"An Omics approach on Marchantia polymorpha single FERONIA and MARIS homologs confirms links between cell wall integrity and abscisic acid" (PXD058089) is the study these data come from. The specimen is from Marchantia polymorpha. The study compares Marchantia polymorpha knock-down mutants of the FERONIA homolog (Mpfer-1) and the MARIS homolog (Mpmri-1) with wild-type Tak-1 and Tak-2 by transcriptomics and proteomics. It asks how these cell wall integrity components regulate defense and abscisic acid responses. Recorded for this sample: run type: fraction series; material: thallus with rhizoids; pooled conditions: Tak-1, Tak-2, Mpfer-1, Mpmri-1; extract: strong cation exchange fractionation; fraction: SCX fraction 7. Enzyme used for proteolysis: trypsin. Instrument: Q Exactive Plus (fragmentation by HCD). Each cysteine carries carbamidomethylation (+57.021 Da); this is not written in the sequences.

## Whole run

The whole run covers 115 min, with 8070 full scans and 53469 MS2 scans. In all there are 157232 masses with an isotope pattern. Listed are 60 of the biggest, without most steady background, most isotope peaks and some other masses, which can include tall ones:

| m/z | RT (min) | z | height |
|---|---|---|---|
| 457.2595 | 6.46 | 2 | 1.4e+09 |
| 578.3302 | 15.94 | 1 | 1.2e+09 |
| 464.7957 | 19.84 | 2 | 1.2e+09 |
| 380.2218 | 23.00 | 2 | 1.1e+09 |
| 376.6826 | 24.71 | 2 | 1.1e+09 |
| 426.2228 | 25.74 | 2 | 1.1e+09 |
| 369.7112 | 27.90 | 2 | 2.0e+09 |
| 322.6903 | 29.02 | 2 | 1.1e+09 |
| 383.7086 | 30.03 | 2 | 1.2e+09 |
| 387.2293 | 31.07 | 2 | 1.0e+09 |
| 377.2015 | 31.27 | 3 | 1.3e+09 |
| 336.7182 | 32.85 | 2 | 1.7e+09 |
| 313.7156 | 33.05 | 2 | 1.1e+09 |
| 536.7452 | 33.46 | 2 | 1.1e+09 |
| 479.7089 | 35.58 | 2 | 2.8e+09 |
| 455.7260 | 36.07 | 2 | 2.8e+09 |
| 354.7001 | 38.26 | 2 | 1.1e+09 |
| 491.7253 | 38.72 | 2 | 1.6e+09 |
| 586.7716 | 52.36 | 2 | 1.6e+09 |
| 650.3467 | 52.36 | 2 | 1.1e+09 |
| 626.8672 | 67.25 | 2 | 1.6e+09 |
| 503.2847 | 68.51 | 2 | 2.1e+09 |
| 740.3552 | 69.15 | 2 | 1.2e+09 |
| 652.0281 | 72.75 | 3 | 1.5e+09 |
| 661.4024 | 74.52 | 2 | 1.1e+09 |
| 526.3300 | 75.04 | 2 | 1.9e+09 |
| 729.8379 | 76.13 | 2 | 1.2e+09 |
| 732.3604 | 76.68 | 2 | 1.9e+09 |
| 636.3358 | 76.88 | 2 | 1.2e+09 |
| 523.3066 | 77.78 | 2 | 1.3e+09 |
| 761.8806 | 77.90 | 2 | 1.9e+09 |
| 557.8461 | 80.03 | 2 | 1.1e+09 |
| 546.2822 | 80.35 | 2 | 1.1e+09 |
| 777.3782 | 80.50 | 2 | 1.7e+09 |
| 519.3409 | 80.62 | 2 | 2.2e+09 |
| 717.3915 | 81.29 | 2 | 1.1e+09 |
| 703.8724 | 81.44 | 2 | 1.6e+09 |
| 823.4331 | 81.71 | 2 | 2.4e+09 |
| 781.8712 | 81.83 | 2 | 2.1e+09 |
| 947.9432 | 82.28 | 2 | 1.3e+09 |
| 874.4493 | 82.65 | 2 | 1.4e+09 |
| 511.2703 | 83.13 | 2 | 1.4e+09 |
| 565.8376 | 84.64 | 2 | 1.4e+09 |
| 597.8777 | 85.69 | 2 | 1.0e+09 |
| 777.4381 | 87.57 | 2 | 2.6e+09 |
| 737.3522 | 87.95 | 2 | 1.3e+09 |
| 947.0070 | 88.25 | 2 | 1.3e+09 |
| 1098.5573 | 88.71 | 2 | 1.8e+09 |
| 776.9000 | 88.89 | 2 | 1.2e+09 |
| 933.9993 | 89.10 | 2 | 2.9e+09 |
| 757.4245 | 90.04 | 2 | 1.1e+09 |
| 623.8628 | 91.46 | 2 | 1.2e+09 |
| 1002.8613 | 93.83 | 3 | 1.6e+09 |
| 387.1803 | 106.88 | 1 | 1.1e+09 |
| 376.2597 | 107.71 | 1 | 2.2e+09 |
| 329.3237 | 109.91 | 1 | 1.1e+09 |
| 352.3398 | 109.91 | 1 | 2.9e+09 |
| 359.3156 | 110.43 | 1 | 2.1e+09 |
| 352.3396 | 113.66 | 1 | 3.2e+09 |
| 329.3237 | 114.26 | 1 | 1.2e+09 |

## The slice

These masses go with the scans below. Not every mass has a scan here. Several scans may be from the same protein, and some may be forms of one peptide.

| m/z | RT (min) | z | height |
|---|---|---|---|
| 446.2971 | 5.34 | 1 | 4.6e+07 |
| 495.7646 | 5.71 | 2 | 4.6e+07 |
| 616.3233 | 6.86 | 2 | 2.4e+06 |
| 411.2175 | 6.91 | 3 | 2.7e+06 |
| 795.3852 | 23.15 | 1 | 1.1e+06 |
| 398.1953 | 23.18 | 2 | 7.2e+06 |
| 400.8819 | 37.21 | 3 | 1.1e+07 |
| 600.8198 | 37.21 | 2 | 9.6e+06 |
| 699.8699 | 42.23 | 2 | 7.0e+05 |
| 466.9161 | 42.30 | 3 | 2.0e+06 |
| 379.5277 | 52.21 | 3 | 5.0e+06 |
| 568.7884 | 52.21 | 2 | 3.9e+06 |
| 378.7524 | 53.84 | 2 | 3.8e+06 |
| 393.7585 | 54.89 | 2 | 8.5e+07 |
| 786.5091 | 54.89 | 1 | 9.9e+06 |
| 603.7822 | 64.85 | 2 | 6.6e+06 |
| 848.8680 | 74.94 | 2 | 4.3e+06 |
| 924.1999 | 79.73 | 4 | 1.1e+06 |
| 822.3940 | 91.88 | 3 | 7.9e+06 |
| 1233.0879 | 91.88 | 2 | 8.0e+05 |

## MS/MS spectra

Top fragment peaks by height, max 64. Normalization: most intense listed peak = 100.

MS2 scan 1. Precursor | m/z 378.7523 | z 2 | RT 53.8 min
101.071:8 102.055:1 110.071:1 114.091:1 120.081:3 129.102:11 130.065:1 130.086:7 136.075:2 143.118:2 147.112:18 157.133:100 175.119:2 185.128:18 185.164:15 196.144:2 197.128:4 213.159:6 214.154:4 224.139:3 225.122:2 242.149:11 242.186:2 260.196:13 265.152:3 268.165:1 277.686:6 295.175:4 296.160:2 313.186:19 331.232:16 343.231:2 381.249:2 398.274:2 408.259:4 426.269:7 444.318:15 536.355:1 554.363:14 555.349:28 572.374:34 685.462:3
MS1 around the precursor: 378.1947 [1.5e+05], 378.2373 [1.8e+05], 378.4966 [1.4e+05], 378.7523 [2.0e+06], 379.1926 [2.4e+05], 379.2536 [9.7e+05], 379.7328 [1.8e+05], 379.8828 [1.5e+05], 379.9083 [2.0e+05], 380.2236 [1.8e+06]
Marked peaks: 147.112 (y1 +K), 260.196 (y2 +L), 331.232 (y3 +A), 444.318 (y4 +L), 572.374 (y5 +Q), 685.462 (y6 +I), 343.231 (y6²⁺), 185.128 (b2 +AI), 313.186 (b3 +Q), 426.269 (b4 +L), 129.102 (y1-H2O), 130.086 (y1-NH3), 242.186 (y2-H2O), 555.349 (y5-NH3), 295.175 (b3-H2O), 296.160 (b3-NH3), 408.259 (b4-H2O), 157.133 (a2), 398.274 (a4), 214.154 (internal-IQ-CO), 242.149 (internal-IQ), 101.071 (Q immonium)
Sequence: AIQLALK
Match confidence: tentative
Next best: ALQLALK, tentative

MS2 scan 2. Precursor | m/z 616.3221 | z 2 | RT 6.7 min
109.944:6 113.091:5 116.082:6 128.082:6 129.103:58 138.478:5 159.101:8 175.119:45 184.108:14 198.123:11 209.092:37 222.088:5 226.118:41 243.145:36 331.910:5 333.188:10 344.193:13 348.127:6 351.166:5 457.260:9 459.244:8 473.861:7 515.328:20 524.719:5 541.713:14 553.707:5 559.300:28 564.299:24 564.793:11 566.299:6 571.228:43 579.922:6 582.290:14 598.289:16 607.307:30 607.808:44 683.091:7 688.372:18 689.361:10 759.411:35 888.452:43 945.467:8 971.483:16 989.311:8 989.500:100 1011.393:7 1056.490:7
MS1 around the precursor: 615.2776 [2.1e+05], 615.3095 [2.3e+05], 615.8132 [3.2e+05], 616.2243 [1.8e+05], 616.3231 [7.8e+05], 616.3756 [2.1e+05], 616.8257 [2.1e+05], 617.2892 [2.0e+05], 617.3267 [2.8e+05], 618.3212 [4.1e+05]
Marked peaks: 175.119 (y1 +R), 333.188 (y3 +SA), 688.372 (y6 +QQV), 759.411 (y7 +A), 888.452 (y8 +E), 989.500 (y9 +T), 559.300 (y10²⁺ +K), 243.145 (b2 +NK), 344.193 (b3 +T), 971.483 (y9-H2O), 226.118 (b2-NH3), 607.808 (parent-NH3²⁺)
Sequence: NKTEAQQVSAR
Match confidence: confident
Next best: nothing close

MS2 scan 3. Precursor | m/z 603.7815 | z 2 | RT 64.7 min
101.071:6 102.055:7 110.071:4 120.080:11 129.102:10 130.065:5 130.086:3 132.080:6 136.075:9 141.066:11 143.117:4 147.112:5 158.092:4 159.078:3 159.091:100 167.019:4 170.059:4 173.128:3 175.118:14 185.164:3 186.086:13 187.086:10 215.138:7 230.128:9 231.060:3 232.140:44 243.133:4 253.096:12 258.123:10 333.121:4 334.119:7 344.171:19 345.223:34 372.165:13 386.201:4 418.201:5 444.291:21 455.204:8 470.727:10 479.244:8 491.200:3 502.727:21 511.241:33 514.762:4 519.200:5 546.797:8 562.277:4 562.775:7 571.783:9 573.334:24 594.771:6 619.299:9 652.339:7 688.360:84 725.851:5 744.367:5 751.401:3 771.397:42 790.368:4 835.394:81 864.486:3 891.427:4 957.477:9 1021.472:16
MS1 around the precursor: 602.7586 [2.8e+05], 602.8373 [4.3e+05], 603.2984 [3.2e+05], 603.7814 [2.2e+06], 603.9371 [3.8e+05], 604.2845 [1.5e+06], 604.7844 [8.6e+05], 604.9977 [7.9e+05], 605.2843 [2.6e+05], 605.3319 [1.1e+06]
Marked peaks: 175.118 (y1 +R), 232.140 (y2 +G), 345.223 (y3 +L), 444.291 (y4 +V), 573.334 (y5 +E), 688.360 (y6 +D), 835.394 (y7 +M[Oxidation]), 418.201 (y7²⁺), 1021.472 (y8 +W), 511.241 (y8²⁺), 186.086 (b3 +GGA), 372.165 (b4 +W), 519.200 (b5 +M[Oxidation]), 771.397 (y7-CH4SO), 386.201 (y7-CH4SO²⁺), 957.477 (y8-CH4SO), 479.244 (y8-CH4SO²⁺), 502.727 (y8-NH3²⁺), 455.204 (b5-CH4SO), 158.092 (a3), 344.171 (a4), 571.783 (parent-CH4SO²⁺), 594.771 (parent-H2O²⁺), 230.128 (internal-AW-CO), 258.123 (internal-AW), 334.119 (internal-WM[Oxidation]), 102.055 (E immonium), 159.091 (W immonium)
Sequence: GGAWM[Oxidation]DEVLGR
Match confidence: confident
Next best: nothing close

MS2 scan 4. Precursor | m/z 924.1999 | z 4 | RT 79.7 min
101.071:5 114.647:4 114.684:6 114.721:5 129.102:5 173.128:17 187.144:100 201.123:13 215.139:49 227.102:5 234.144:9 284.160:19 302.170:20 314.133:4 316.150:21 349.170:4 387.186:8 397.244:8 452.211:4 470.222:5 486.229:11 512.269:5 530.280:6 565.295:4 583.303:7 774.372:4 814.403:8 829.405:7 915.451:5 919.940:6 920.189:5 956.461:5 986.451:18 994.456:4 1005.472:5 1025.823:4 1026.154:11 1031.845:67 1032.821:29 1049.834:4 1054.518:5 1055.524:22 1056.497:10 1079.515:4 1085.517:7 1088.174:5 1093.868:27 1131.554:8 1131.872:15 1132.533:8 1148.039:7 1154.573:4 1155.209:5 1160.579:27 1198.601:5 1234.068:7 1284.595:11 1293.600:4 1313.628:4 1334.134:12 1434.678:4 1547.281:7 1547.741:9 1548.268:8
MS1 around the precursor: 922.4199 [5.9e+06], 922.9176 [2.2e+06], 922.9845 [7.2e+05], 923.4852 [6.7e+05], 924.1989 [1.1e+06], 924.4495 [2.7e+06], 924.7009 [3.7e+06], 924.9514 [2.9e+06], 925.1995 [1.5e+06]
Marked peaks: 234.144 (y2 +SK), 349.170 (y3 +D), 486.229 (y4 +H), 814.403 (y8), 986.451 (y10 +GD), 1085.517 (y11 +V), 1198.601 (y12 +L), 1313.628 (y13 +D), 829.405 (y16²⁺ +SEK), 994.456 (y20²⁺), 1079.515 (y22²⁺ +GL), 1148.039 (y23²⁺ +H), 1234.068 (y25²⁺ +GD), 1284.595 (y26²⁺ +T), 1334.134 (y27²⁺ +V), 956.461 (y29³⁺ +SI), 1131.554 (y34³⁺), 215.139 (b2 +TL), 302.170 (b3 +S), 530.280 (b5 +LD), 129.102 (y1-H2O), 284.160 (b3-H2O), 397.244 (b4-H2O), 512.269 (b5-H2O), 583.303 (b6-H2O), 187.144 (a2), 919.940 (parent-NH3⁴⁺), 173.128 (internal-LS-CO), 201.123 (internal-LS), 227.102 (internal-PE), 314.133 (internal-PES), 316.150 (internal-SLD), 387.186 (internal-SLDA), 920.189 (parent-NH3⁴⁺ 13C)
Sequence: TLSLDAPESIVTGDHGLSGADSEKDLVGDSAAVHDSK
Match confidence: confident
Next best: nothing close

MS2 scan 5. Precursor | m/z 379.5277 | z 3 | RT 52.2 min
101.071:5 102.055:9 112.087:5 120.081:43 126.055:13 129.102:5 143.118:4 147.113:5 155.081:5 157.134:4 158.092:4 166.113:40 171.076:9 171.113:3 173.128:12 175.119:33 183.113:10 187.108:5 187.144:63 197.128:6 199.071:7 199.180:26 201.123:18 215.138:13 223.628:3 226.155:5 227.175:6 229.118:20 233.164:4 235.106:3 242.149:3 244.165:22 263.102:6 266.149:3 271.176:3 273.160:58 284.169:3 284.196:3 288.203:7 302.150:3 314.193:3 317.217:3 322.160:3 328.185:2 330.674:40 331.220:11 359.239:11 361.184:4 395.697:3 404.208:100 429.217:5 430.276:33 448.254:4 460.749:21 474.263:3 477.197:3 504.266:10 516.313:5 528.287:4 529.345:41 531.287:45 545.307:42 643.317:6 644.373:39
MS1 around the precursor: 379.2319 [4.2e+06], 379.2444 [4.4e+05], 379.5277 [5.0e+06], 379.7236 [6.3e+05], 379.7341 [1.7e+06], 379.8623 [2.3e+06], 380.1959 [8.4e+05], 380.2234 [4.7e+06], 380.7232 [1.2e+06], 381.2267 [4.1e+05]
Marked peaks: 175.119 (y1 +R), 331.220 (y2 +R), 166.113 (y2²⁺), 223.628 (y3²⁺ +D), 273.160 (y4²⁺ +V), 330.674 (y5²⁺ +D), 404.208 (y6²⁺ +F), 460.749 (y7²⁺ +L), 504.266 (y8²⁺ +S), 158.092 (y1-NH3), 314.193 (y2-NH3), 429.217 (y3-NH3), 528.287 (y4-NH3), 643.317 (y5-NH3), 322.160 (y5-NH3²⁺), 395.697 (y6-NH3²⁺), 199.071 (b2-H2O), 102.055 (a1), 173.128 (internal-SL-CO), 183.113 (internal-SL-H2O), 201.123 (internal-SL), 235.106 (internal-FD-CO), 263.102 (internal-FD), 477.197 (internal-FDVD), 112.087 (R-NH3 immonium), 120.081 (F immonium)
Sequence: ESLFDVDRR
Match confidence: confident
Next best: nothing close

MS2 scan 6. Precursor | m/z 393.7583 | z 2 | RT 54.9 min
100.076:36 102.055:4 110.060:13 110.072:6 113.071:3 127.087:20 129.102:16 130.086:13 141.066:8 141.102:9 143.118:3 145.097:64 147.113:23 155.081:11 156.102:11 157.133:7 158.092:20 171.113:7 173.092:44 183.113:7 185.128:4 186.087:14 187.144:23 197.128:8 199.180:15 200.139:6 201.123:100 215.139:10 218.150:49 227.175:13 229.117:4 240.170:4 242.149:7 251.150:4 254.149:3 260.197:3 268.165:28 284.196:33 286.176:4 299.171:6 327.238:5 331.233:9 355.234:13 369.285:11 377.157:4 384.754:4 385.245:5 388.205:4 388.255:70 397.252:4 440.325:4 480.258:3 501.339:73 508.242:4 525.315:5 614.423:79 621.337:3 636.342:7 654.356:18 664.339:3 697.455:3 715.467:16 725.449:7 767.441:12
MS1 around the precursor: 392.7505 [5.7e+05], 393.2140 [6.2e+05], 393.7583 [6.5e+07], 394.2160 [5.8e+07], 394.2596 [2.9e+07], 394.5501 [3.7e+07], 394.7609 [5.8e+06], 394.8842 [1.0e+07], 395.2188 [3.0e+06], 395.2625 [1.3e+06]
Marked peaks: 147.113 (y1 +K), 218.150 (y2 +A), 331.233 (y3 +I), 388.255 (y4 +G), 501.339 (y5 +L), 614.423 (y6 +L), 715.467 (y7 +T), 173.092 (b2 +AT), 286.176 (b3 +L), 129.102 (y1-H2O), 130.086 (y1-NH3), 200.139 (y2-H2O), 201.123 (y2-NH3), 697.455 (y7-H2O), 155.081 (b2-H2O), 268.165 (b3-H2O), 145.097 (a2), 384.754 (parent-H2O²⁺), 385.245 (parent-NH3²⁺), 143.118 (internal-LG-CO), 157.133 (internal-IA-CO), 171.113 (internal-LG), 185.128 (internal-IA), 187.144 (internal-TL-CO), 197.128 (internal-TL-H2O), 199.180 (internal-LL-CO), 215.139 (internal-TL), 227.175 (internal-LL), 242.149 (internal-GIA), 284.196 (internal-LLG), 355.234 (internal-LGIA)
Sequence: ATLLGIAK
Match confidence: confident
Next best: nothing close
Probably mixed in: DINALEQHIK (3+, m/z 394.22): 229.117 (b2), 260.197 (y2), 397.252 (y3), 525.315 (y4), 654.356 (y5), 767.441 (y6)

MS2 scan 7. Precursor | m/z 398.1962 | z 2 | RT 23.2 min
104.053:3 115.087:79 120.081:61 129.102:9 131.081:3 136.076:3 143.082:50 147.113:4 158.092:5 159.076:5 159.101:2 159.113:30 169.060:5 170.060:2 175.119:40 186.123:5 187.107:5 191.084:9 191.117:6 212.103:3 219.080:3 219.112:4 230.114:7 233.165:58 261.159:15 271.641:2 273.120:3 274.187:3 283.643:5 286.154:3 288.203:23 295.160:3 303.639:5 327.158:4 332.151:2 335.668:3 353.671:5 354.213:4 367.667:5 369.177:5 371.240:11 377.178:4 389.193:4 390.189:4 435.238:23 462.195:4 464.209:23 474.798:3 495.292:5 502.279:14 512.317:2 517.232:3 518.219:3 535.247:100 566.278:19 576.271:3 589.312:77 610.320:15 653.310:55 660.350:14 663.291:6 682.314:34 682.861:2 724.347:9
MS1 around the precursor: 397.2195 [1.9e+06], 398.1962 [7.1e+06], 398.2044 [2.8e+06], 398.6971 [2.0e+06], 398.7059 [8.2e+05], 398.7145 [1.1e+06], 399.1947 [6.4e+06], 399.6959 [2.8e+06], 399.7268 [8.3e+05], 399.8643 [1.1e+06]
Marked peaks: 175.119 (y1 +R), 288.203 (y2 +L), 435.238 (y3 +M[Oxidation]), 566.278 (y4 +M), 283.643 (y4²⁺), 653.310 (y5 +S), 327.158 (y5²⁺), 724.347 (y6 +A), 143.082 (b2 +AA), 230.114 (b3 +S), 158.092 (y1-NH3), 371.240 (y3-CH4SO), 502.279 (y4-CH4SO), 589.312 (y5-CH4SO), 295.160 (y5-CH4SO²⁺), 660.350 (y6-CH4SO), 353.671 (y6-H2O²⁺), 212.103 (b3-H2O), 115.087 (a2), 389.193 (parent-H2O²⁺), 104.053 (M immonium)
Sequence: AASMM[Oxidation]LR
Match confidence: confident
Next best: nothing close

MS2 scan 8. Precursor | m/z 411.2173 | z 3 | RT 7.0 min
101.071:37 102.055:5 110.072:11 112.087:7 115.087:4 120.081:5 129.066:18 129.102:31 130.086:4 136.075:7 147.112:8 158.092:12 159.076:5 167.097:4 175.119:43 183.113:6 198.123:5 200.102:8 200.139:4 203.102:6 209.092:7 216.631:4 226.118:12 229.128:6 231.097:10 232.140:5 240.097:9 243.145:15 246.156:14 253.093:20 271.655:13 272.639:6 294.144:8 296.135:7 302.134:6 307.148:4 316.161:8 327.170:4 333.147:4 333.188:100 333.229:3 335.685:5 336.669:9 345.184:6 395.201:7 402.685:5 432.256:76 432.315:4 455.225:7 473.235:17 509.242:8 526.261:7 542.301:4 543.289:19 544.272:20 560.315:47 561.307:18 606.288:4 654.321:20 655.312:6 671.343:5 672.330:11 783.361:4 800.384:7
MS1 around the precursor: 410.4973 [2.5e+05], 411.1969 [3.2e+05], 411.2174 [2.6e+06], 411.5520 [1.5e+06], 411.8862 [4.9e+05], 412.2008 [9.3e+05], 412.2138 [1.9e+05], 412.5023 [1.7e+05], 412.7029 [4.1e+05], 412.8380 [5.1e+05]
Same neutral mass as scan 2, at another charge and at about the same time. Shared peaks include scan 2's b2, y1 and y3.
Marked peaks: 175.119 (y1 +R), 246.156 (y2 +A), 333.188 (y3 +S), 167.097 (y3²⁺), 432.256 (y4 +V), 216.631 (y4²⁺), 560.315 (y5 +Q), 243.145 (b2 +NK), 473.235 (b4 +TE), 544.272 (b5 +A), 272.639 (b5²⁺), 672.330 (b6 +Q), 336.669 (b6²⁺), 800.384 (b7 +Q), 158.092 (y1-NH3), 229.128 (y2-NH3), 316.161 (y3-NH3), 542.301 (y5-H2O), 543.289 (y5-NH3), 271.655 (y5-H2O²⁺), 671.343 (y6-NH3), 335.685 (y6-H2O²⁺), 226.118 (b2-NH3), 327.170 (b3-NH3), 455.225 (b4-H2O), 526.261 (b5-H2O), 654.321 (b6-H2O), 783.361 (b7-NH3), 159.076 (internal-SA), 200.102 (internal-AQ), 203.102 (internal-TE-CO), 231.097 (internal-TE), 302.134 (internal-TEA), 101.071 (Q immonium), 102.055 (E immonium), 112.087 (R-NH3 immonium)
Sequence: NKTEAQQVSAR
Match confidence: fairly confident
Next best: nothing close

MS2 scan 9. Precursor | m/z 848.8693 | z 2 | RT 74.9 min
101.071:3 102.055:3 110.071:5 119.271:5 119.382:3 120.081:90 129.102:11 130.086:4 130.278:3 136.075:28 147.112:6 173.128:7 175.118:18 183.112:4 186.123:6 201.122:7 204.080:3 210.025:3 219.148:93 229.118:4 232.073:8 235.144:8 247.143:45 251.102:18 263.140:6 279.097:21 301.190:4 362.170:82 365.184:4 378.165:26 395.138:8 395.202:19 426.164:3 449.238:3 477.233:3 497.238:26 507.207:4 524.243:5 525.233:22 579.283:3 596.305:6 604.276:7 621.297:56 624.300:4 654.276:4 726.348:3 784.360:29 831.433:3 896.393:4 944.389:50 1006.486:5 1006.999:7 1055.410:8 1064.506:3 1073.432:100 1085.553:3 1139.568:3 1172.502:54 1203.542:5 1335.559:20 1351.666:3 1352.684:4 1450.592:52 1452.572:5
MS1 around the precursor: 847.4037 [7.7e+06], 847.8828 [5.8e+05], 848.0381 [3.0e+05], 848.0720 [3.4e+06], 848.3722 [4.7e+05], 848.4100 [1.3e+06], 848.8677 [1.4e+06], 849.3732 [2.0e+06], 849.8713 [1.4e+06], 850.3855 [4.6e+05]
Marked peaks: 175.118 (y1 +R), 395.202 (y3 +GY), 524.243 (y4 +E), 621.297 (y5 +P), 784.360 (y6 +Y), 944.389 (y7 +C), 1073.432 (y8 +E), 1172.502 (y9 +V), 1335.559 (y10 +Y), 1450.592 (y11 +D), 247.143 (b2 +FV), 362.170 (b3 +D), 525.233 (b4 +Y), 624.300 (b5 +V), 604.276 (y5-NH3), 219.148 (a2), 497.238 (a4), 596.305 (a5), 201.122 (internal-VE-CO), 229.118 (internal-VE), 235.144 (internal-YV-CO), 251.102 (internal-DY-CO), 263.140 (internal-YV), 279.097 (internal-DY), 378.165 (internal-VDY), 477.233 (internal-VDYV), 507.207 (internal-DYVE), 102.055 (E immonium), 120.081 (F immonium), 136.075 (Y immonium)
Sequence: FVDYVECYPEGYR
Match confidence: confident
Next best: nothing close

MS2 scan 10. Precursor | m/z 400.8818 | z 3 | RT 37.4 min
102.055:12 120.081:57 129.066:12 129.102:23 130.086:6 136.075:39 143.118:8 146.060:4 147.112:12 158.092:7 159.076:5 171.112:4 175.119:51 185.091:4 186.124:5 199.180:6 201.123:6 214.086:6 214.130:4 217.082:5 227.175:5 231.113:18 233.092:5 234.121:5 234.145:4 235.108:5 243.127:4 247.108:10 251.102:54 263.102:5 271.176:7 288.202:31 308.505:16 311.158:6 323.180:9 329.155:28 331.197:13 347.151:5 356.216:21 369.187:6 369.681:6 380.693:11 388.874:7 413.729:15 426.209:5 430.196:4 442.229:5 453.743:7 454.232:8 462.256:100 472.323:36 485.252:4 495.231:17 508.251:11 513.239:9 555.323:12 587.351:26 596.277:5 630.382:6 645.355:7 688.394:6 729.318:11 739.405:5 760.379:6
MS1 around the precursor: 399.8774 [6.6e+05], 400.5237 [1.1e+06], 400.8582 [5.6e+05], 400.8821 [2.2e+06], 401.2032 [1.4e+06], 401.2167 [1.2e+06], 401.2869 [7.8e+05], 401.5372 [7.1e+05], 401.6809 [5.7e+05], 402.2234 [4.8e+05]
Marked peaks: 175.119 (y1 +R), 288.202 (y2 +L), 472.323 (y4 +AL), 587.351 (y5 +D), 688.394 (y6 +T), 214.130 (b2 +GR), 329.155 (b3 +D), 426.209 (b4 +P), 513.239 (b5 +S), 729.318 (b7 +TD), 158.092 (y1-NH3), 271.176 (y2-NH3), 485.252 (y9-H2O²⁺), 495.231 (b5-H2O), 596.277 (b6-H2O), 369.187 (internal-RDP)
Sequence: GRDPSTDALLR
Match confidence: confident
Next best: nothing close

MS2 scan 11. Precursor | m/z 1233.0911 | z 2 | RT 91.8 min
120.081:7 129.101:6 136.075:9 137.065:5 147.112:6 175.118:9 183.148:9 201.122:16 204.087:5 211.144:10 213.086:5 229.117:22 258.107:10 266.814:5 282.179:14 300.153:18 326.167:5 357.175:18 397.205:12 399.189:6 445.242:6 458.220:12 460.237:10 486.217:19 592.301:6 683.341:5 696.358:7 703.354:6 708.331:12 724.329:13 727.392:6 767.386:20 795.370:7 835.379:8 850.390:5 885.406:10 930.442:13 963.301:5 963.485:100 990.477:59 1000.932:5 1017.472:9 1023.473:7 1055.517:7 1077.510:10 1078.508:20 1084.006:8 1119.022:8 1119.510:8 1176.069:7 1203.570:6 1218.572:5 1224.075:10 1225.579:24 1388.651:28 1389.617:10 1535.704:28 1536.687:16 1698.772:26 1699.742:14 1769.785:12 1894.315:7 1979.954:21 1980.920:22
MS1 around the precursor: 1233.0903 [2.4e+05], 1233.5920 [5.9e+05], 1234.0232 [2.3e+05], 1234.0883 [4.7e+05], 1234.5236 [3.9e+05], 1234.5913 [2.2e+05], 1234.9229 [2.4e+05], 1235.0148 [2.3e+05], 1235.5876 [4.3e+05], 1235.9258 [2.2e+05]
Marked peaks: 147.112 (y1 +K), 460.237 (y4 +PSE), 963.485 (y8), 1078.508 (y9 +D), 1225.579 (y10 +F), 1388.651 (y11 +Y), 1535.704 (y12 +F), 1698.772 (y13 +Y), 1769.785 (y14 +A), 885.406 (y14²⁺), 1979.954 (y16 +PL), 990.477 (y16²⁺), 1119.022 (y19²⁺ +AGE), 229.117 (b2 +DL), 300.153 (b3 +A), 357.175 (b4 +G), 486.217 (b5 +E), 696.358 (b7 +PL), 767.386 (b8 +A), 930.442 (b9 +Y), 1077.510 (b10 +F), 129.101 (y1-H2O), 201.122 (a2), 458.220 (a5), 1224.075 (parent-H2O²⁺), 183.148 (internal-PL-CO), 211.144 (internal-PL), 213.086 (internal-DP), 258.107 (internal-AGE), 282.179 (internal-PLA), 397.205 (internal-GEPL), 445.242 (internal-PLAY), 120.081 (F immonium), 136.075 (Y immonium)
Sequence: DLAGEPLAYFYFDPYSRPSEK
Match confidence: confident
Next best: nothing close

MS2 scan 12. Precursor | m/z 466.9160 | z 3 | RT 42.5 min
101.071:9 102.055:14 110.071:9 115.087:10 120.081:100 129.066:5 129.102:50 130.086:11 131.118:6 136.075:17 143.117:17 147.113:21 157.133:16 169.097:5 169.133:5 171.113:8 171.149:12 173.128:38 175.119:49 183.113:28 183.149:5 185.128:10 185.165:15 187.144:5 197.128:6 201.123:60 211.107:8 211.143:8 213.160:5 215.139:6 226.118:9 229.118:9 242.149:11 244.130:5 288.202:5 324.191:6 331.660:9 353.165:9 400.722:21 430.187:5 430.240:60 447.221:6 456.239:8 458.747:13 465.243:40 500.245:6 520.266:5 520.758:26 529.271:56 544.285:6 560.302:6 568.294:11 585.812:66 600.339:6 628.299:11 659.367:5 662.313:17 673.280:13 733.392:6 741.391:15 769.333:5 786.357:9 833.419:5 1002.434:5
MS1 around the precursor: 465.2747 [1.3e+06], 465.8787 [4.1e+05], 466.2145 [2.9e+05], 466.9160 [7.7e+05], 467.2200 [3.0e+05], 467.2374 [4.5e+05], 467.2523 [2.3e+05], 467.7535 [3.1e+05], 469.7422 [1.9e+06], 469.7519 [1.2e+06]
Marked peaks: 175.119 (y1 +R), 430.240 (y4 +PAS), 400.722 (y7²⁺ +VRD), 465.243 (y8²⁺ +E), 529.271 (y9²⁺ +Q), 585.812 (y10²⁺ +L), 229.118 (b2 +EV), 456.239 (y8-H2O²⁺), 520.266 (y9-H2O²⁺), 520.758 (y9-NH3²⁺), 211.107 (b2-H2O), 324.191 (b3-H2O), 102.055 (a1), 201.123 (a2), 169.097 (internal-PA), 185.165 (internal-VL-CO), 213.160 (internal-VL), 242.149 (internal-LQ), 500.245 (internal-EVRD), 101.071 (Q immonium)
Sequence: EVLQEVRDPASR
Match confidence: fairly confident
Next best: nothing close

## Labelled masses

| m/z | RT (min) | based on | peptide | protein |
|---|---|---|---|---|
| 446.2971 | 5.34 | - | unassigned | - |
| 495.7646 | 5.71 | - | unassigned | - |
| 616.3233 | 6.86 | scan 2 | NKTEAQQVSAR | FBD domain-containing protein (A0A176VZJ1) |
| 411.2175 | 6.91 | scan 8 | NKTEAQQVSAR | FBD domain-containing protein (A0A176VZJ1) |
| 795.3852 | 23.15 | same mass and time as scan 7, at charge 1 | AASMM[Oxidation]LR | oligopeptidase A (A0A2R6W735) |
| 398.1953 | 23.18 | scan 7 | AASMM[Oxidation]LR | oligopeptidase A (A0A2R6W735) |
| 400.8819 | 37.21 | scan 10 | GRDPSTDALLR | oligopeptidase A (A0A2R6W735) |
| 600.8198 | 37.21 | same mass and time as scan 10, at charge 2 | GRDPSTDALLR | oligopeptidase A (A0A2R6W735) |
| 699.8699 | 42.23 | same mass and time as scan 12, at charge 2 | EVLQEVRDPASR | Uncharacterized protein (A0A176VZJ3) |
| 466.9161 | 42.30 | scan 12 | EVLQEVRDPASR | Uncharacterized protein (A0A176VZJ3) |
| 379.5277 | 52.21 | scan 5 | ESLFDVDRR | oligopeptidase A (A0A2R6W735) |
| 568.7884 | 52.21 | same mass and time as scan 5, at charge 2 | ESLFDVDRR | oligopeptidase A (A0A2R6W735) |
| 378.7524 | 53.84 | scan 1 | AIQLALK (I or L uncertain) | Uncharacterized protein (A0A176VZJ3) |
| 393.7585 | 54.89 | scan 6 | ATLLGIAK | oligopeptidase A (A0A2R6W735) |
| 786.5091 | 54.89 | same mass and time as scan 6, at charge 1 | ATLLGIAK | oligopeptidase A (A0A2R6W735) |
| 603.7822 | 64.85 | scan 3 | GGAWM[Oxidation]DEVLGR | oligopeptidase A (A0A2R6W735) |
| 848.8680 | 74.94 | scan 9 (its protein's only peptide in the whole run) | FVDYVECYPEGYR | Vitamin K epoxide reductase domain-containing protein (A0A176VW90) (rests on one peptide) |
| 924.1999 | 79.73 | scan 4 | TLSLDAPESIVTGDHGLSGADSEKDLVGDSAAVHDSK | Uncharacterized protein (A0A176VZJ3) |
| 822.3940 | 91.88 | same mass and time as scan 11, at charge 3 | DLAGEPLAYFYFDPYSRPSEK | oligopeptidase A (A0A2R6W735) |
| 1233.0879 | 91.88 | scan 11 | DLAGEPLAYFYFDPYSRPSEK | oligopeptidase A (A0A2R6W735) |

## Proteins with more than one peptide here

- Scans 1, 4 and 12: 3 peptides of Uncharacterized protein (AXG93_4368s1110, A0A176VZJ3). These scans cover residues 69-80, 194-230 and 494-500 of its 648 residues.
- Scans 3, 5, 6, 7, 10 and 11: 6 peptides of oligopeptidase A (MARPO_0137s0031, A0A2R6W735). These scans cover residues 538-558, 560-570, 657-664, 688-694, 715-723 and 812-822 of its 832 residues.